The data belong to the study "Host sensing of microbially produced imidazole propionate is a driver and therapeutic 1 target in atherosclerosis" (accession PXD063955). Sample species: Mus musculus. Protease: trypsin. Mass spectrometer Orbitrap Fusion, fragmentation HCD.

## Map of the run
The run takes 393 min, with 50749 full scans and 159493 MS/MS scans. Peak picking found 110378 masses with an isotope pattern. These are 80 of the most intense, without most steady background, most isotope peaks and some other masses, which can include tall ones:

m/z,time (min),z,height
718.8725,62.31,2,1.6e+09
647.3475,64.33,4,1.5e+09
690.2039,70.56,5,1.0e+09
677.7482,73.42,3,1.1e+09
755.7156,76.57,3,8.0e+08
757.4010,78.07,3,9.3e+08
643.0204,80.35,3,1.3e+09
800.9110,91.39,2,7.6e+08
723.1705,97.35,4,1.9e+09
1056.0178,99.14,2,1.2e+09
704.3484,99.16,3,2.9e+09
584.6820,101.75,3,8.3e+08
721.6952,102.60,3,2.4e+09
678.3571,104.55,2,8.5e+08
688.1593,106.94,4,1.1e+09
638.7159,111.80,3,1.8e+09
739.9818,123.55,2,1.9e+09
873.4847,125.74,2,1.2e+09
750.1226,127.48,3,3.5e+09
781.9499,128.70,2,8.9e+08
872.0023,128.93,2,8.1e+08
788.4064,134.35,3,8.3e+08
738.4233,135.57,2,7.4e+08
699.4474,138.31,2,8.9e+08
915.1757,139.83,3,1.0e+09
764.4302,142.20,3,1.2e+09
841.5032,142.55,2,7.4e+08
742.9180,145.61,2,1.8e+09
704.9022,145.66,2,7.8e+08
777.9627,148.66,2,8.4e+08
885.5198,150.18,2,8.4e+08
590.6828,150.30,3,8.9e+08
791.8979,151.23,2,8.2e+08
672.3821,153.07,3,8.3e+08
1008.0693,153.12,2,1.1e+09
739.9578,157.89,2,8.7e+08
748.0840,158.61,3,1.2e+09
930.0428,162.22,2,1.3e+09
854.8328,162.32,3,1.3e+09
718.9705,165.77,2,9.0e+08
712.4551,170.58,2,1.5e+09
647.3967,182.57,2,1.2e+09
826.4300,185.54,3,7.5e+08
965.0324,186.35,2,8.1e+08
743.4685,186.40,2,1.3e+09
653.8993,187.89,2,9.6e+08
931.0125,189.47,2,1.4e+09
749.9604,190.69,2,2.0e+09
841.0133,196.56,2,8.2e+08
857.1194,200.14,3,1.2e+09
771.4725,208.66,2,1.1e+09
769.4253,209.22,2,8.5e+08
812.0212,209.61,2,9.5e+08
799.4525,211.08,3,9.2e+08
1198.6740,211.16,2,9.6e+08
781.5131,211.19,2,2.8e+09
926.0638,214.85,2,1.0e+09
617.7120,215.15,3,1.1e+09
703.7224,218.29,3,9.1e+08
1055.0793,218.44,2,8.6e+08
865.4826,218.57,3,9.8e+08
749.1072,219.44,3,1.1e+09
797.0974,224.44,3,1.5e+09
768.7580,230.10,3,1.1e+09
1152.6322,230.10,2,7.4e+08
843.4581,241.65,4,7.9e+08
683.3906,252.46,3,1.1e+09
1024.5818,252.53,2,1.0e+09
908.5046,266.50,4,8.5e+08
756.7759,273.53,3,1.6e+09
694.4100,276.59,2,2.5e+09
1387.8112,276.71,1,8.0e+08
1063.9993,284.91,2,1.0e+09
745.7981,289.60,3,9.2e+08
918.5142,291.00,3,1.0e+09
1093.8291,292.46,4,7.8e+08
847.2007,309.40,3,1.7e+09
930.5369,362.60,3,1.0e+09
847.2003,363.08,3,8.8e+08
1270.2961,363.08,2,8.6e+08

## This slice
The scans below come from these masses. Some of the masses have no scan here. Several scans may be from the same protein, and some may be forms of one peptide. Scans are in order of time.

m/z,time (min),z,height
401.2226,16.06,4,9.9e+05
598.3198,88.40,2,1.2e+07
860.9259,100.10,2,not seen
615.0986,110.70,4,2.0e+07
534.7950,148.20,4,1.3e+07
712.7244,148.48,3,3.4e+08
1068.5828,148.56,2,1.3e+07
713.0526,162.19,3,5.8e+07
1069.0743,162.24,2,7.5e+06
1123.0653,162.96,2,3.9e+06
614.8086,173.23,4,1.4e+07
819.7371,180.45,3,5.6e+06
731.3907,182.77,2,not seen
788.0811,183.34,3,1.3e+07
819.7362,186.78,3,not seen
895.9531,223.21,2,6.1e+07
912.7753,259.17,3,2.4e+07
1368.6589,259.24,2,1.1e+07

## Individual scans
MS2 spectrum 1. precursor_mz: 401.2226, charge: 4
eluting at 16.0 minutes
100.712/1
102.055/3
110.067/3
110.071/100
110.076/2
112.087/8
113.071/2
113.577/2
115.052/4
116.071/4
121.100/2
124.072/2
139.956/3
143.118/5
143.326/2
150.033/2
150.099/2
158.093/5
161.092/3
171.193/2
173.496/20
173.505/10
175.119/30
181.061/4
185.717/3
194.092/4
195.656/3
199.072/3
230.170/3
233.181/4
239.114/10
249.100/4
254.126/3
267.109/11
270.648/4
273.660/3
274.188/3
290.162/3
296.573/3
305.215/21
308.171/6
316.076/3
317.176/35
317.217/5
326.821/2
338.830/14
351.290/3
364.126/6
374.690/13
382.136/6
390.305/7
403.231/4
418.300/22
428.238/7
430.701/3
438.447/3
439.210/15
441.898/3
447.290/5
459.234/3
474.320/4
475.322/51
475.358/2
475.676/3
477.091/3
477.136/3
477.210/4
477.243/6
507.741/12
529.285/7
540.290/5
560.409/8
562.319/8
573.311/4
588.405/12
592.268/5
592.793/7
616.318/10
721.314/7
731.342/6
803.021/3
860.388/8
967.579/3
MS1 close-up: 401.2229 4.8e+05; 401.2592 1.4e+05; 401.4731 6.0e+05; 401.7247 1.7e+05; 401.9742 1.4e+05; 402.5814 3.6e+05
Peak annotations: 102.055 [imm. E], 110.071 [imm. H], 112.087 [imm. R-NH3], 158.093 [y1-NH3], 175.119 [y1], 239.114 [internal HE-CO], 249.100 [internal HE-H2O], 267.109 [internal HE], 273.660 [y4(2+)], 305.215 [tag ion], 308.171 [y5-H2O(2+)], 317.176 [y5(2+)], 338.830 [y8(3+)], 364.126 [internal HED-H2O], 374.690 [y6(2+)], 382.136 [internal HED], 390.305 [a1], 418.300 [b1], 428.238 [y3-NH3], 430.701 [y7-NH3(2+)], 439.210 [y7(2+)], 459.234 [internal STNR], 475.322 [b2], 507.741 [y8(2+)], 529.285 [y4-NH3], 560.409 [a3], 588.405 [b3], 592.793 [y10(2+)], 616.318 [y5-NH3], 731.342 [y6-NH3], 860.388 [y7-NH3]
Interpretation: [TMTpro]-LGIHEDSTNRR
Conf.: 0.99
From: Heat shock protein HSP 90-beta (Hsp90ab1, P11499)

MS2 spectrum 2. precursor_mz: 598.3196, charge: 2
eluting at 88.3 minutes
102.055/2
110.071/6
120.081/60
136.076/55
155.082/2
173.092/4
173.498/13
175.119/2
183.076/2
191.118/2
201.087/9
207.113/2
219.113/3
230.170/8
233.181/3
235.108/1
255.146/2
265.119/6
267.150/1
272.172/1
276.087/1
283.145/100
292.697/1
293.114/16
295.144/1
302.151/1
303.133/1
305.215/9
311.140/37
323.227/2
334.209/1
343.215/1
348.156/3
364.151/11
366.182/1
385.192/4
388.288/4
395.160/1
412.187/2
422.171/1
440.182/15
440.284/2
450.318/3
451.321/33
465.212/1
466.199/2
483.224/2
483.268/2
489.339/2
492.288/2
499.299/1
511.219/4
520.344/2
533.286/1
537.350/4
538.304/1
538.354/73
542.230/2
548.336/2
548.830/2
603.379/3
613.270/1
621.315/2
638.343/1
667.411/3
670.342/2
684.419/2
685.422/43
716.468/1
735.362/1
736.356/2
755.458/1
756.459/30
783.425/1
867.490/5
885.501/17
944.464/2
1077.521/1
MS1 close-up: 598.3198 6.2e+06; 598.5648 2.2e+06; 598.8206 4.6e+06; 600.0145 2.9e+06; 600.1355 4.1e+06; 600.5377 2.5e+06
Peak annotations: 102.055 [imm. E], 120.081 [imm. F], 136.076 [imm. Y], 173.092 [internal EA-CO], 183.076 [internal EA-H2O], 191.118 [internal AF-CO], 201.087 [internal EA], 207.113 [internal FS-CO], 219.113 [internal AF], 235.108 [internal FS], 265.119 [internal YE-CO], 283.145 [a2], 293.114 [internal YE], 305.215 [tag ion], 311.140 [b2], 348.156 [internal EAF], 364.151 [internal YEA], 412.187 [a3], 422.171 [b3-H2O], 440.182 [b3], 451.321 [y1], 483.224 [a4], 511.219 [b4], 520.344 [y2-H2O], 538.354 [y2], 667.411 [y3-H2O], 685.422 [y3], 756.459 [y4], 867.490 [y5-H2O], 885.501 [y5]
Interpretation: FYEAFSK[TMTpro]
Conf.: 0.98
From: Heat shock protein HSP 90-beta (Hsp90ab1, P11499)

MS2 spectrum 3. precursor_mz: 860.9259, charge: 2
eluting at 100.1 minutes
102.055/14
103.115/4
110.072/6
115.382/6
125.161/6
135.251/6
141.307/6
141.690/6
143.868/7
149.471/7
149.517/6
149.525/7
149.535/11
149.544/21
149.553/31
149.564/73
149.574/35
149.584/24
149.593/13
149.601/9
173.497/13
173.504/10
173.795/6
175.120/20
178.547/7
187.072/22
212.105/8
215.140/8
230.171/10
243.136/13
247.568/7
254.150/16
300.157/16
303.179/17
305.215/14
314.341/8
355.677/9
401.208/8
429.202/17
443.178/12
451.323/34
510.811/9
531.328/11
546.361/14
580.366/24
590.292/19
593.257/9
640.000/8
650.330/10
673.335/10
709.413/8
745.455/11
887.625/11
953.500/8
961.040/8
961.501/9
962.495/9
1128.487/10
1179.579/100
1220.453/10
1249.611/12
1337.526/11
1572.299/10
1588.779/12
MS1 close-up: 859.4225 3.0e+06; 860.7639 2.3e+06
Peak annotations: 102.055 [a1], 187.072 [b2], 300.157 [b3], 305.215 [tag ion], 401.208 [a4], 429.202 [b4], 451.323 [y1], 580.366 [y2], 590.292 [y7(2+)], 709.413 [y3], 1179.579 [y7]
Interpretation: EGLELPEDEEEK[TMTpro]
Conf.: 0.99
From: Heat shock protein HSP 90-beta (Hsp90ab1, P11499) (or a close relative)

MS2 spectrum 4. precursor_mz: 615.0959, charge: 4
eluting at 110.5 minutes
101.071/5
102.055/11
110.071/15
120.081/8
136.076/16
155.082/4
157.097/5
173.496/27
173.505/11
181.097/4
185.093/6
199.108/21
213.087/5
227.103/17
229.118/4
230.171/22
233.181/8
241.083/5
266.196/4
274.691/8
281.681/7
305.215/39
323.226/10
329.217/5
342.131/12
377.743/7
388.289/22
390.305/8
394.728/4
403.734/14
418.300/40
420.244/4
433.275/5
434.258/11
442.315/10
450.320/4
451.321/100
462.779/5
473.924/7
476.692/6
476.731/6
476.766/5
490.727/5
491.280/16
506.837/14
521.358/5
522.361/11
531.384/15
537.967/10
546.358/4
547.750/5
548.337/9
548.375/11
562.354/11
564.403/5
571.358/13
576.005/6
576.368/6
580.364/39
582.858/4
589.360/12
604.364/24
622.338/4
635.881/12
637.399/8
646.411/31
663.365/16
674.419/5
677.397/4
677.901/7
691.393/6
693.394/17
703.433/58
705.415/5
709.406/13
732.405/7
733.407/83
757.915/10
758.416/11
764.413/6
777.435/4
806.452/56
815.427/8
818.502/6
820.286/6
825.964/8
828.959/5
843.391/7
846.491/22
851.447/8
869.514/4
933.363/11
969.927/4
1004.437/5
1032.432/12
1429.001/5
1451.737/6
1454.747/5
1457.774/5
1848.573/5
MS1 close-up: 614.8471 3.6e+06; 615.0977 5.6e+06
Peak annotations: 102.055 [imm. E], 305.215 [tag ion], 342.131 [internal PED], 434.258 [b1], 442.315 [y2(2+)], 451.321 [y1], 491.280 [b2], 506.837 [y3(2+)], 537.967 [y8(3+)], 562.354 [y4-H2O(2+)], 571.358 [y4(2+)], 576.368 [a3], 604.364 [b3], 635.881 [y5(2+)], 691.393 [internal EEK[TMTpro]], 693.394 [y6(2+)], 705.415 [a4], 733.407 [b4], 757.915 [y7(2+)], 758.416 [y7(2+)+i], 818.502 [a5], 846.491 [b5]
Interpretation: [TMTpro]-EGLELPEDEEEK[TMTpro]K[TMTpro]
Conf.: 0.99
From: Heat shock protein HSP 90-beta (Hsp90ab1, P11499) (or a close relative)

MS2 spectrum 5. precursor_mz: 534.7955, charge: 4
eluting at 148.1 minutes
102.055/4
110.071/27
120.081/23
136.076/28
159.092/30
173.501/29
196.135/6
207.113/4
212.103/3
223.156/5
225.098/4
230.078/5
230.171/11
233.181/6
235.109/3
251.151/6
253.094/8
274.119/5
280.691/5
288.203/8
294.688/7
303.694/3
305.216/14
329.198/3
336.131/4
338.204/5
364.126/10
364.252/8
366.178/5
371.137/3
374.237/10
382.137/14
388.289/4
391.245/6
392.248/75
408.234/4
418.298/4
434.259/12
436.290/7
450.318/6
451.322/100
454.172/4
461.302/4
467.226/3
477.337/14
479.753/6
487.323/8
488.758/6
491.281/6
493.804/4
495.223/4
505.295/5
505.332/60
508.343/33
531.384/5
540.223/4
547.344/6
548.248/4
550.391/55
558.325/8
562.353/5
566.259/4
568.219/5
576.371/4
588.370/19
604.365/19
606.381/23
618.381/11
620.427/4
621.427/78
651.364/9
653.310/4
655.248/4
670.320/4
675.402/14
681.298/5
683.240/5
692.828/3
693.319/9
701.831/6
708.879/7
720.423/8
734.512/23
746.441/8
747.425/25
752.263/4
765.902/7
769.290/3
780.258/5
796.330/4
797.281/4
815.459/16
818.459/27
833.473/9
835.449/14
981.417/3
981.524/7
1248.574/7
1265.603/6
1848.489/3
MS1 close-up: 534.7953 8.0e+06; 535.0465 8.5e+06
Peak annotations: 102.055 [imm. E], 110.071 [imm. H], 159.092 [imm. W], 223.156 [internal HL-CO], 225.098 [internal DH-CO], 230.078 [internal ND], 251.151 [internal HL], 253.094 [internal DH], 305.216 [tag ion], 364.126 [internal EDH-H2O], 364.252 [a1], 366.178 [internal DHL], 382.137 [internal EDH], 392.248 [b1], 436.290 [y5(2+)], 451.322 [y1], 477.337 [a2], 487.323 [b2-H2O], 493.804 [y6(2+)], 495.223 [internal EDHL], 505.332 [b2], 550.391 [y2], 558.325 [y7(2+)], 568.219 [internal WEDH], 588.370 [b3-H2O], 606.381 [b3], 621.427 [y3], 651.364 [y8(2+)], 692.828 [b9-H2O(2+)], 693.319 [b9-NH3(2+)], 701.831 [b9(2+)], 708.879 [y9(2+)], 720.423 [b4], 734.512 [y4], 765.902 [y10(2+)], 835.449 [b5], 1248.574 [b8-NH3], 1265.603 [b8]
Interpretation: [TMTpro]-SLTNDWEDHLAVK[TMTpro]
Conf.: 0.99
From: Heat shock protein HSP 90-beta (Hsp90ab1, P11499)

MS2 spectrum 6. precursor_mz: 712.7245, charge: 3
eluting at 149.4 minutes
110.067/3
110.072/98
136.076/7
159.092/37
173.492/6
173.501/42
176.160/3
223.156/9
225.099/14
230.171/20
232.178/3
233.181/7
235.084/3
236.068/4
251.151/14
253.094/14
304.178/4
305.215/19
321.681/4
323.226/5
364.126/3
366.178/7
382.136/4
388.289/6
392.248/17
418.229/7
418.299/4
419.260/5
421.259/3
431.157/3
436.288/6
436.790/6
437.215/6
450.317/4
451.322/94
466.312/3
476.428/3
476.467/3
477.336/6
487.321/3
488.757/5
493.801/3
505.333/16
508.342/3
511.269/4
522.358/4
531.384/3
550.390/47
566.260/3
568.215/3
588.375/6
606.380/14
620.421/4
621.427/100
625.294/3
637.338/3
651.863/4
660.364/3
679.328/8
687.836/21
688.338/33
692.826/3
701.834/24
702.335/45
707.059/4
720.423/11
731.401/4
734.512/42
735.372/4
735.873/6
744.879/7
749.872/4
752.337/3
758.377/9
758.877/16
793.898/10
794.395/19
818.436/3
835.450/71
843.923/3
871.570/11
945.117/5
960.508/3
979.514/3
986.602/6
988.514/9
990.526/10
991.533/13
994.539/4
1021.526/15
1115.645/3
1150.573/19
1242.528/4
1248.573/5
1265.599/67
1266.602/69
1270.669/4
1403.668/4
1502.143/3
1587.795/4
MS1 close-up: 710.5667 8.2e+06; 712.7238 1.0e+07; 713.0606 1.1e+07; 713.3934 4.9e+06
The same neutral mass as scan 5, in a different charge state. The peaks in common include that scan's b8, b9(2+), y1, y2, y3, y4, y5(2+) and y6(2+).
Peak annotations: 110.072 [imm. H], 159.092 [imm. W], 223.156 [internal HL-CO], 225.099 [internal DH-CO], 251.151 [internal HL], 253.094 [internal DH], 305.215 [tag ion], 364.126 [internal EDH-H2O], 366.178 [internal DHL], 382.136 [internal EDH], 392.248 [b1], 421.259 [internal HLAV], 431.157 [internal DWE], 436.288 [y5(2+)], 436.790 [y5(2+)+i], 437.215 [internal DHLA], 451.322 [y1], 477.336 [a2], 487.321 [b2-H2O], 493.801 [y6(2+)], 505.333 [b2], 550.390 [y2], 568.215 [internal WEDH], 588.375 [b3-H2O], 606.380 [b3], 621.427 [y3], 692.826 [b9-H2O(2+)], 701.834 [b9(2+)], 720.423 [b4], 734.512 [y4], 758.377 [b10(2+)], 758.877 [b10(2+)+i], 793.898 [b11(2+)], 835.450 [b5], 871.570 [y5], 986.602 [y6], 1021.526 [b6], 1115.645 [y7], 1150.573 [b7], 1248.573 [b8-NH3], 1265.599 [b8], 1266.602 [b8+i]
Interpretation: [TMTpro]-SLTNDWEDHLAVK[TMTpro]
Conf.: 0.99
From: Heat shock protein HSP 90-beta (Hsp90ab1, P11499)

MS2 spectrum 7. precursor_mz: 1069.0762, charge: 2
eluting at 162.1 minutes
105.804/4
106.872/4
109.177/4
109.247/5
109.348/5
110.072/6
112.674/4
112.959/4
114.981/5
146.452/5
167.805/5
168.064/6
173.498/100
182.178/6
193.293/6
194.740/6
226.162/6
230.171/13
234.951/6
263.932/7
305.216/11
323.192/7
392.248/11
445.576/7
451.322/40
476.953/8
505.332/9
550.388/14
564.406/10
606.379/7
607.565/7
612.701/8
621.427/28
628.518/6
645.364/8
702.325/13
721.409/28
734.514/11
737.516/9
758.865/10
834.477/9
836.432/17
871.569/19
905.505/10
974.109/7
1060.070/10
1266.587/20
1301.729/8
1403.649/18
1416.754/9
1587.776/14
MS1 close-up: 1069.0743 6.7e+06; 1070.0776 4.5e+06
Compared with scan 5, this peptide measures about 0.98 Da heavier. Recurring here: that scan's b1, b2, b3, y1, y2, y3 and y4. Moved by the same mass, divided by the ion's charge: that scan's b4 to 721.409, b5 to 836.432, b8 to 1266.587, b9(2+) to 702.325.
Peak annotations: 110.072 [imm. H], 305.216 [tag ion], 392.248 [b1], 451.322 [y1], 505.332 [b2], 550.388 [y2], 606.379 [b3], 621.427 [y3], 702.325 [b9(2+)], 721.409 [b4], 734.514 [y4], 758.865 [b10(2+)], 836.432 [b5], 871.569 [y5], 1060.070 [p-H2O(2+)], 1266.587 [b8], 1301.729 [y8], 1403.649 [b9], 1416.754 [y9], 1587.776 [b11]
Interpretation: [TMTpro]-SLTN[Deamidated]DWEDHLAVK[TMTpro]
Conf.: 0.99
From: Heat shock protein HSP 90-beta (Hsp90ab1, P11499)

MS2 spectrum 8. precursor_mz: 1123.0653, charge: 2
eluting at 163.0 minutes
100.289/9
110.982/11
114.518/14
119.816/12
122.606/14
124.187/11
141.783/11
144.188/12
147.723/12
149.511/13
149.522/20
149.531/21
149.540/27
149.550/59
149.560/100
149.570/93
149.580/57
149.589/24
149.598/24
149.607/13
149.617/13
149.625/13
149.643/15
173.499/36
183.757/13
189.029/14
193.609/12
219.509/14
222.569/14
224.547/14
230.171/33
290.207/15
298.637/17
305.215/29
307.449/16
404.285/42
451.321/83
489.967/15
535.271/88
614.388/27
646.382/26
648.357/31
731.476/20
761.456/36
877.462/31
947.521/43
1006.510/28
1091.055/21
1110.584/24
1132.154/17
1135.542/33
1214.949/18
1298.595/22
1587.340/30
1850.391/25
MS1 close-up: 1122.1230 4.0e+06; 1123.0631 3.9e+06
Peak annotations: 305.215 [tag ion], 451.321 [y1], 535.271 [b2], 614.388 [y2], 648.357 [b3], 761.456 [y3], 877.462 [b5], 947.521 [y5], 1006.510 [b6], 1110.584 [y6], 1135.542 [b7]
Interpretation: [TMTpro]-DDITQEEYGEFYK[TMTpro]
Conf.: 0.99
From: Heat shock protein HSP 90-beta (Hsp90ab1, P11499)

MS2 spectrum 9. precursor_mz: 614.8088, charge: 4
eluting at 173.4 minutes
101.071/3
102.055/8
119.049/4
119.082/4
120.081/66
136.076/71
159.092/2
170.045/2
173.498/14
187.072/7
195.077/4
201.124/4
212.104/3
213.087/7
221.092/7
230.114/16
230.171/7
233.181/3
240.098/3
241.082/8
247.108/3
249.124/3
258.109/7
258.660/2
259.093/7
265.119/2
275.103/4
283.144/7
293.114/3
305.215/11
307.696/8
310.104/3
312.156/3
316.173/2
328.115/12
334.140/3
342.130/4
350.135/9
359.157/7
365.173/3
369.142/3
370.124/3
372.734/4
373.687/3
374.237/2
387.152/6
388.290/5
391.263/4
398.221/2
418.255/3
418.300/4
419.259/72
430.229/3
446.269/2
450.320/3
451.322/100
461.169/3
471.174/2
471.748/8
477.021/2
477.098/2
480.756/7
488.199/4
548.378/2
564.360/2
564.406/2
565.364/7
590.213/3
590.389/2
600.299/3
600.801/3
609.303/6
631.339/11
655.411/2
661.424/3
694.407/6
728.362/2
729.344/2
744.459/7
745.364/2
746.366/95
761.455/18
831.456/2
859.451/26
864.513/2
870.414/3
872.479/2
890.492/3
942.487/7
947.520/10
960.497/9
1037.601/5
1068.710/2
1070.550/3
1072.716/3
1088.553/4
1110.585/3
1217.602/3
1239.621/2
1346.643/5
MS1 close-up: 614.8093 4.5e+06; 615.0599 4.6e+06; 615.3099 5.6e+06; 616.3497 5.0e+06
Compared with scan 8, this peptide measures about 211.09 Da heavier. Shared peaks include scan 8's y1, y3, y5 and y6. Shifted by that mass: scan 8's b2 to 746.366 (b4 here), b3 to 859.451 (b5 here), b5 to 1088.553 (b7 here), b6 to 1217.602 (b8 here), b7 to 1346.643 (b9 here).
Peak annotations: 101.071 [imm. Q], 102.055 [imm. E], 120.081 [imm. F], 136.076 [imm. Y], 187.072 [internal GE], 212.104 [internal TQ-H2O], 213.087 [internal PD], 221.092 [internal YG], 230.114 [internal TQ], 240.098 [internal QE-H2O], 241.082 [internal EE-H2O], 258.109 [internal QE], 259.093 [internal EE], 265.119 [internal EY-CO], 275.103 [internal EY-H2O], 293.114 [internal EY], 305.215 [tag ion], 307.696 [y2(2+)], 328.115 [internal PDD], 334.140 [internal GEF], 350.135 [internal EYG], 359.157 [internal TQE], 369.142 [internal QEE-H2O], 387.152 [internal QEE], 391.263 [a1], 419.259 [b1], 451.322 [y1], 488.199 [internal TQEE], 631.339 [b3], 728.362 [b4-H2O], 729.344 [b4-NH3], 746.366 [b4], 761.455 [y3], 831.456 [a5], 859.451 [b5], 872.479 [y4-H2O], 890.492 [y4], 942.487 [b6-H2O], 947.520 [y5], 960.497 [b6], 1070.550 [b7-H2O], 1088.553 [b7], 1110.585 [y6], 1217.602 [b8], 1239.621 [y7], 1346.643 [b9]
Interpretation: [TMTpro]-NPDDITQEEYGEFYK[TMTpro]
Conf.: 0.99
From: Heat shock protein HSP 90-beta (Hsp90ab1, P11499)

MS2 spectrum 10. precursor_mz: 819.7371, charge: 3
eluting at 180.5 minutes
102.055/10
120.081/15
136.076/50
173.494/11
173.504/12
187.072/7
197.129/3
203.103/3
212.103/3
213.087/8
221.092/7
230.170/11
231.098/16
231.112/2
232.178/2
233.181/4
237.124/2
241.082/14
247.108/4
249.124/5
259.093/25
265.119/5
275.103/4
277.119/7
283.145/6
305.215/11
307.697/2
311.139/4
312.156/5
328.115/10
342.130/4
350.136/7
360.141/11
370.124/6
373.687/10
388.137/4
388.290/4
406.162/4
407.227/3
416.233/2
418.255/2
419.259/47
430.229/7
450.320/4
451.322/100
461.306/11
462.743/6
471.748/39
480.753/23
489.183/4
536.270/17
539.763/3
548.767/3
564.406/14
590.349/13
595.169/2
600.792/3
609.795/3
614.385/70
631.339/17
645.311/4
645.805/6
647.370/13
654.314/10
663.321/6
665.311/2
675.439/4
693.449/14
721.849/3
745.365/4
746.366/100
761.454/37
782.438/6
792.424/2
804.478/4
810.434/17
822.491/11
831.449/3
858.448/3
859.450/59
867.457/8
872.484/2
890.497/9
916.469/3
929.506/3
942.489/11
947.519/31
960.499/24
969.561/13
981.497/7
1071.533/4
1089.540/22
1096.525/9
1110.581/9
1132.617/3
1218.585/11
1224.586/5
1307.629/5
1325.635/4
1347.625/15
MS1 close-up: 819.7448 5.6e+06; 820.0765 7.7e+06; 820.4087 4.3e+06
Relative to scan 9, the neutral mass is about 0.98 Da heavier. Shared peaks include scan 9's b5, b6, y1, y2(2+), y3, y4, y5 and y6. Moved by the same mass: that scan's b7 to 1089.540, b8 to 1218.585, b9 to 1347.625.
Peak annotations: 102.055 [imm. E], 120.081 [imm. F], 136.076 [imm. Y], 187.072 [internal GE], 203.103 [internal TQ[Deamidated]-CO], 213.087 [internal PD], 221.092 [internal YG], 231.098 [internal TQ[Deamidated]], 241.082 [internal Q[Deamidated]E-H2O], 249.124 [internal EF-CO], 259.093 [internal Q[Deamidated]E], 277.119 [internal EF], 283.145 [internal FY-CO], 305.215 [tag ion], 307.697 [y2(2+)], 311.139 [internal FY], 328.115 [internal PDD], 342.130 [internal TQ[Deamidated]E-H2O], 350.136 [internal EYG], 360.141 [internal TQ[Deamidated]E], 370.124 [internal Q[Deamidated]EE-H2O], 388.137 [internal Q[Deamidated]EE], 419.259 [b1], 451.322 [y1], 489.183 [internal TQ[Deamidated]EE], 614.385 [y2], 631.339 [b3], 746.366 [b4], 761.454 [y3], 859.450 [b5], 872.484 [y4-H2O], 890.497 [y4], 929.506 [y5-H2O], 942.489 [b6-H2O], 947.519 [y5], 960.499 [b6], 1071.533 [b7-H2O], 1089.540 [b7], 1110.581 [y6], 1218.585 [b8], 1347.625 [b9]
Interpretation: [TMTpro]-NPDDITQ[Deamidated]EEYGEFYK[TMTpro]
Conf.: 0.99
From: Heat shock protein HSP 90-beta (Hsp90ab1, P11499)

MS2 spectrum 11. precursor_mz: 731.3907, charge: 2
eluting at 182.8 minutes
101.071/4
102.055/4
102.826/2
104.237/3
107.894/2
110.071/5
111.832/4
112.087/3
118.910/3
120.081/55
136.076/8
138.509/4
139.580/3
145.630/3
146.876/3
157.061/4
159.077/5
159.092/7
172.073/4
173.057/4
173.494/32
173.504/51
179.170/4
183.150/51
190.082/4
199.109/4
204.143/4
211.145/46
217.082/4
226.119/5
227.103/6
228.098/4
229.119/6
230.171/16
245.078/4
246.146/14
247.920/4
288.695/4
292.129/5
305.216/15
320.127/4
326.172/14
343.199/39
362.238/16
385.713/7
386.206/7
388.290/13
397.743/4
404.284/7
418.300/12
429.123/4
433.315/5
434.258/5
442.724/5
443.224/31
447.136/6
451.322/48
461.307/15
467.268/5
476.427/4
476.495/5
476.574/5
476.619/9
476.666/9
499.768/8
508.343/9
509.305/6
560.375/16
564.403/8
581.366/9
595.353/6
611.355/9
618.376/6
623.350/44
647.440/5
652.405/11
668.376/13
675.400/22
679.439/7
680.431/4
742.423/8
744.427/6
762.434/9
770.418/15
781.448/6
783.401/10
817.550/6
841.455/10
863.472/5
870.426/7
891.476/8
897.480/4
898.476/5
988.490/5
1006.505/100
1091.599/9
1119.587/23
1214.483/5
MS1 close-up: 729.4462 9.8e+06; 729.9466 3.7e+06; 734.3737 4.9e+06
Peak annotations: 102.055 [imm. E], 229.119 [y2-NH3], 246.146 [y2], 305.216 [tag ion], 326.172 [y3-NH3], 343.199 [y3], 362.238 [b1], 433.315 [a2], 447.136 [internal DSED], 461.307 [b2], 560.375 [b3], 675.400 [b4], 744.427 [b5-H2O], 762.434 [b5], 891.476 [b6], 988.490 [b7-H2O], 1006.505 [b7], 1091.599 [a8], 1119.587 [b8]
Interpretation: [TMTpro]-GVVDSEDLPLN
Conf.: 0.75
Not ruled out: [TMTpro]-GVVDSEDIPLN [0.20]
These differ only by I and L, which have the same mass.
From: Heat shock protein HSP 90-beta (Hsp90ab1, P11499) (or a close relative)

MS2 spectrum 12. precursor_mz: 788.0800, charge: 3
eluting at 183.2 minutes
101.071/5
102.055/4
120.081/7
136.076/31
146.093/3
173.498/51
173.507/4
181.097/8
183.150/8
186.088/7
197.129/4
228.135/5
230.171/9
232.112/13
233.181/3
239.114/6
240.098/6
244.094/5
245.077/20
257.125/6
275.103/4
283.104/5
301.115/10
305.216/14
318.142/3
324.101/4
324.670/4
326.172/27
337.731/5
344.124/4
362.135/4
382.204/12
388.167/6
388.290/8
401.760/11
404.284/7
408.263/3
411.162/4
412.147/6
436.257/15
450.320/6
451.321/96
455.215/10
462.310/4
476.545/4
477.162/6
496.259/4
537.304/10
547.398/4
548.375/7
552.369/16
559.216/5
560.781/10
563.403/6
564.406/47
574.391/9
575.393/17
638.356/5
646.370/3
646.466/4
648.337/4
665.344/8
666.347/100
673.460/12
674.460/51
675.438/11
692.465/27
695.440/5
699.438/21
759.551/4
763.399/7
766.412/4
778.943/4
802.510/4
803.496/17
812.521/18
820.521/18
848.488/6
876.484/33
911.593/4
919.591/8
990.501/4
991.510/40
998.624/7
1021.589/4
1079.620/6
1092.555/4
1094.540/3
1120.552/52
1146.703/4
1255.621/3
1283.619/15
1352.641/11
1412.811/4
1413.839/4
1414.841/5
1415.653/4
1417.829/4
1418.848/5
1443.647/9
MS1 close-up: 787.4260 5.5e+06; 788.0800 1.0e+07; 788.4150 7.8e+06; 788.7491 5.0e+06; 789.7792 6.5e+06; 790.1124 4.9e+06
Peak annotations: 101.071 [imm. Q], 102.055 [imm. E], 136.076 [imm. Y], 228.135 [internal VQ], 245.077 [internal DE], 257.125 [internal QQ], 305.216 [tag ion], 324.101 [internal YC[Carbamidomethyl]], 326.172 [internal PID], 388.167 [internal C[Carbamidomethyl]VQ], 408.263 [a1], 436.257 [b1], 451.321 [y1], 455.215 [internal EPID], 537.304 [b2], 564.406 [y2], 638.356 [a3], 648.337 [b3-H2O], 666.347 [b3], 675.438 [y3-NH3], 692.465 [y3], 763.399 [b4], 802.510 [y4-H2O], 803.496 [y4-NH3], 820.521 [y4], 848.488 [a5], 876.484 [b5], 919.591 [y5], 991.510 [b6], 1079.620 [y6], 1092.555 [a7], 1120.552 [b7], 1255.621 [a8], 1283.619 [b8], 1415.653 [a9], 1443.647 [b9]
Interpretation: [TMTpro]-MTEPIDEYC[Carbamidomethyl]VQQLK[TMTpro]
Conf.: 0.99
From: Heat shock protein HSP 90-beta (Hsp90ab1, P11499)

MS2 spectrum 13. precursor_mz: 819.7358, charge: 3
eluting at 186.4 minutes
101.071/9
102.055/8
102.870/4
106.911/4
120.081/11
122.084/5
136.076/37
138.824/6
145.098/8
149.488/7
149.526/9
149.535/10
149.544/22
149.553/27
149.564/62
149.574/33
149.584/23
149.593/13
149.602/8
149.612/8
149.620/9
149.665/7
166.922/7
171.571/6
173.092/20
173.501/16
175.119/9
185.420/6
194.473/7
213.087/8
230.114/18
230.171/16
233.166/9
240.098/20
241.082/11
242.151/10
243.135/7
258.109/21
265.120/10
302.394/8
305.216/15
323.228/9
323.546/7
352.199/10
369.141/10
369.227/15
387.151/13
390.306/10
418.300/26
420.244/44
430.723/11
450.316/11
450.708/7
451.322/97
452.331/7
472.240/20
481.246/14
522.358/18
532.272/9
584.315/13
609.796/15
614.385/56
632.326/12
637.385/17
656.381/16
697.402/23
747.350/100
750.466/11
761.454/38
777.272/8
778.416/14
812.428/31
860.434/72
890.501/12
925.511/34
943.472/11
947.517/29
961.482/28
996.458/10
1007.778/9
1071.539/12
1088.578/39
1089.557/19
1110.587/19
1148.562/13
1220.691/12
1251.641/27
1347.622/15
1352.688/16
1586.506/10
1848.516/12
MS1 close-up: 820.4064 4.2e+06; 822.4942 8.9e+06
The same precursor as scan 10, but 6 min later. A modification may sit on another residue here, which would move the fragments between the two sites. Recurring here: scan 10's b9, y1, y2, y3, y4, y5 and y6.
Peak annotations: 101.071 [imm. Q], 102.055 [imm. E], 120.081 [imm. F], 136.076 [imm. Y], 305.216 [tag ion], 369.141 [internal QEE-H2O], 387.151 [internal QEE], 420.244 [b1], 451.322 [y1], 472.240 [internal ITQE], 614.385 [y2], 632.326 [b3], 747.350 [b4], 761.454 [y3], 860.434 [b5], 890.501 [y4], 943.472 [b6-H2O], 947.517 [y5], 961.482 [b6], 1071.539 [b7-H2O], 1110.587 [y6], 1347.622 [b9]
Interpretation: [TMTpro]-N[Deamidated]PDDITQEEYGEFYK[TMTpro]
Conf.: 0.99
From: Heat shock protein HSP 90-beta (Hsp90ab1, P11499)

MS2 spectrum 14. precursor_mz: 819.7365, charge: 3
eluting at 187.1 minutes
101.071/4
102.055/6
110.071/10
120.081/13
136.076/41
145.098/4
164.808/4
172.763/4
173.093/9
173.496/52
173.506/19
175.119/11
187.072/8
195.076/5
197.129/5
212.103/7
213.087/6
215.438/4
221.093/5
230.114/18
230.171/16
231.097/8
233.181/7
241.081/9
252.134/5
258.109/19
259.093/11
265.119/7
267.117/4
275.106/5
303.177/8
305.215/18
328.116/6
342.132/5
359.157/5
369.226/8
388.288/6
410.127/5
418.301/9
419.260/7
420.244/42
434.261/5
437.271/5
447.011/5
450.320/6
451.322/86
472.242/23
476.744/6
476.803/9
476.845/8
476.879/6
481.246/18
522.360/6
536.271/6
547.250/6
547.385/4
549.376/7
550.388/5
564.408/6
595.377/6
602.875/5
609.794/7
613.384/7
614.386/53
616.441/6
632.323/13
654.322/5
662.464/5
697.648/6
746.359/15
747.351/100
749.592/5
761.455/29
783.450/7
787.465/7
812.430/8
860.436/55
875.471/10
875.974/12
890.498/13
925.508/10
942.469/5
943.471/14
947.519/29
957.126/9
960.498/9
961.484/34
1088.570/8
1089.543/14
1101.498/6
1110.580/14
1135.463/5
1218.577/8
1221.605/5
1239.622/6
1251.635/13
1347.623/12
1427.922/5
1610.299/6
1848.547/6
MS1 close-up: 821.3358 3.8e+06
Same precursor as scan 10, but 7 min later. A modification may sit on another residue here, which would move the fragments between the two sites. Shared peaks include scan 10's b8, b9, y1, y2, y3, y4, y5 and y6.
Peak annotations: 101.071 [imm. Q], 102.055 [imm. E], 120.081 [imm. F], 136.076 [imm. Y], 187.072 [internal GE], 212.103 [internal TQ-H2O], 213.087 [internal PD], 221.093 [internal YG], 230.114 [internal TQ], 231.097 [internal EE-CO], 241.081 [internal EE-H2O], 258.109 [internal QE], 259.093 [internal EE], 305.215 [tag ion], 328.116 [internal PDD], 359.157 [internal TQE], 420.244 [b1], 451.322 [y1], 472.242 [internal ITQE], 614.386 [y2], 632.323 [b3], 747.351 [b4], 761.455 [y3], 860.436 [b5], 890.498 [y4], 943.471 [b6-H2O], 947.519 [y5], 961.484 [b6], 1089.543 [b7], 1110.580 [y6], 1218.577 [b8], 1239.622 [y7], 1347.623 [b9]
Interpretation: [TMTpro]-N[Deamidated]PDDITQEEYGEFYK[TMTpro]
Conf.: 0.99
From: Heat shock protein HSP 90-beta (Hsp90ab1, P11499)

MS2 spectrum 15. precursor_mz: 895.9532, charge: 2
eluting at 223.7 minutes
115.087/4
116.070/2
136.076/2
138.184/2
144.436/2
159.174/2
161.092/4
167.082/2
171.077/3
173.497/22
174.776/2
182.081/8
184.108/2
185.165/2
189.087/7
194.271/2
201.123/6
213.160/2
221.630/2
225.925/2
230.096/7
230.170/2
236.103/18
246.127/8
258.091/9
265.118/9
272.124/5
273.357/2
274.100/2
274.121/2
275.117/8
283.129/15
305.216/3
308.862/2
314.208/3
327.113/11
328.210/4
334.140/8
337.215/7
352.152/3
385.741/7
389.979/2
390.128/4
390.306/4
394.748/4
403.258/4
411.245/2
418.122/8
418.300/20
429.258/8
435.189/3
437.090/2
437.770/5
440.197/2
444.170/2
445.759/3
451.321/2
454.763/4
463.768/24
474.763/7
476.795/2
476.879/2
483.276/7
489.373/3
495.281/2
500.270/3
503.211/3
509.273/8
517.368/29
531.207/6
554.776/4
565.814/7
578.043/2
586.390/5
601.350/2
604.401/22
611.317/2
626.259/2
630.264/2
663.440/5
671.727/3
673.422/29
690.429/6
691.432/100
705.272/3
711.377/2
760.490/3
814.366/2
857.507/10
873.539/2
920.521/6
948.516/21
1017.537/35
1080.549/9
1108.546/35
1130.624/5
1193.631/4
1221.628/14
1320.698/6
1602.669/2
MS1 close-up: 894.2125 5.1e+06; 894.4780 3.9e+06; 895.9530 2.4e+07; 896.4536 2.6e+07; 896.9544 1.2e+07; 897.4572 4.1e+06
Peak annotations: 136.076 [imm. Y], 161.092 [internal TS-CO], 171.077 [internal TS-H2O], 182.081 [y1], 185.165 [internal IV-CO], 189.087 [internal TS], 201.123 [internal VT], 213.160 [internal IV], 230.096 [internal PC[Carbamidomethyl]-CO], 246.127 [internal C[Carbamidomethyl]I-CO], 258.091 [internal PC[Carbamidomethyl]], 265.118 [y2-H2O], 272.124 [internal SSP], 274.121 [internal C[Carbamidomethyl]I], 283.129 [y2], 305.216 [tag ion], 314.208 [internal IVT], 352.152 [y3-H2O], 390.306 [a1], 418.122 [internal PC[Carbamidomethyl]C[Carbamidomethyl]], 418.300 [b1], 489.373 [a2], 517.368 [b2], 531.207 [internal PC[Carbamidomethyl]C[Carbamidomethyl]I], 586.390 [b3-H2O], 604.401 [b3], 663.440 [a4], 673.422 [b4-H2O], 691.432 [b4], 920.521 [a6], 948.516 [b6], 1080.549 [a7], 1108.546 [b7], 1193.631 [a8], 1221.628 [b8], 1320.698 [b9]
Interpretation: [TMTpro]-LVSSPC[Carbamidomethyl]C[Carbamidomethyl]IVTSTY
Conf.: 0.99
From: Heat shock protein HSP 90-beta (Hsp90ab1, P11499)

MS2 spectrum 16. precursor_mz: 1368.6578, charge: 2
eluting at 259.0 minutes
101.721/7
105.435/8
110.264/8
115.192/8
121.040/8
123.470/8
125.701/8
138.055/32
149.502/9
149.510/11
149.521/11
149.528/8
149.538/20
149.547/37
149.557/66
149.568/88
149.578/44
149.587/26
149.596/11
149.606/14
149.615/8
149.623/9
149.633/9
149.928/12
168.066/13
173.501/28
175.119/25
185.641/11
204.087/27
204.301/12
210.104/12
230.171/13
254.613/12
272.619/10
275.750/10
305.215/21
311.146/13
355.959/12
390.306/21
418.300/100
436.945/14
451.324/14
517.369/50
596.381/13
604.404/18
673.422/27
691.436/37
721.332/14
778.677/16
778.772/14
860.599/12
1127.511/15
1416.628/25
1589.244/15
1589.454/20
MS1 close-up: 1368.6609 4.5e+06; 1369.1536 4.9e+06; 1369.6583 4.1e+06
Compared with scan 15, the neutral mass is about 945.41 Da heavier. The peaks in common include that scan's b1, b2, b3 and b4. Shifted by that mass: that scan's y1 to 1127.511 (y9 here).
Peak annotations: 175.119 [y1], 305.215 [tag ion], 390.306 [a1], 418.300 [b1], 517.369 [b2], 604.404 [b3], 673.422 [b4-H2O], 691.436 [b4], 721.332 [y6], 1127.511 [y9], 1416.628 [y12]
Interpretation: [TMTpro]-LVSSPC[Carbamidomethyl]C[Carbamidomethyl]IVTSTYGWTANMER
Conf.: 0.90
From: Heat shock protein HSP 90-beta (Hsp90ab1, P11499)

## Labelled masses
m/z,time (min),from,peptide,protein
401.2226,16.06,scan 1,[TMTpro]-LGIHEDSTNRR,Hsp90ab1
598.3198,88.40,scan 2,FYEAFSK[TMTpro],Hsp90ab1
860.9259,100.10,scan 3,EGLELPEDEEEK[TMTpro],Hsp90ab1 (or a close relative)
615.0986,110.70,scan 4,[TMTpro]-EGLELPEDEEEK[TMTpro]K[TMTpro],Hsp90ab1 (or a close relative)
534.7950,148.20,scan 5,[TMTpro]-SLTNDWEDHLAVK[TMTpro],Hsp90ab1
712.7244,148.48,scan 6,[TMTpro]-SLTNDWEDHLAVK[TMTpro],Hsp90ab1
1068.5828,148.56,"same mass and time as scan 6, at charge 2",[TMTpro]-SLTNDWEDHLAVK[TMTpro],Hsp90ab1
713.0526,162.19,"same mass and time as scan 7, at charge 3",[TMTpro]-SLTN[Deamidated]DWEDHLAVK[TMTpro],Hsp90ab1
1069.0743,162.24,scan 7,[TMTpro]-SLTN[Deamidated]DWEDHLAVK[TMTpro],Hsp90ab1
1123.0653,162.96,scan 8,[TMTpro]-DDITQEEYGEFYK[TMTpro],Hsp90ab1
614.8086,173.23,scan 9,[TMTpro]-NPDDITQEEYGEFYK[TMTpro],Hsp90ab1
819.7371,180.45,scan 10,[TMTpro]-NPDDITQ[Deamidated]EEYGEFYK[TMTpro],Hsp90ab1
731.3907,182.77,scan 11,[TMTpro]-GVVDSEDLPLN (I or L uncertain),Hsp90ab1 (or a close relative)
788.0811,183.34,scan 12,[TMTpro]-MTEPIDEYC[Carbamidomethyl]VQQLK[TMTpro],Hsp90ab1
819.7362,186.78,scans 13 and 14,[TMTpro]-N[Deamidated]PDDITQEEYGEFYK[TMTpro],Hsp90ab1
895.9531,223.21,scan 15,[TMTpro]-LVSSPC[Carbamidomethyl]C[Carbamidomethyl]IVTSTY,Hsp90ab1
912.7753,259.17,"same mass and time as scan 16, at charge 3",[TMTpro]-LVSSPC[Carbamidomethyl]C[Carbamidomethyl]IVTSTYGWTANMER,Hsp90ab1
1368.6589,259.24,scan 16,[TMTpro]-LVSSPC[Carbamidomethyl]C[Carbamidomethyl]IVTSTYGWTANMER,Hsp90ab1

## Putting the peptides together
- Scans 1, 2, 3, 4, 5, 6, 7, 8, 9, 10, 11, 12, 13, 14, 15 and 16: 11 peptides of Heat shock protein HSP 90-beta (Hsp90ab1, P11499). These scans cover residues 292-319, 379-389, 429-435, 439-449, 513-526, 539-551 and 584-604 of its 724 residues. 3 of the peptides could also come from a close relative.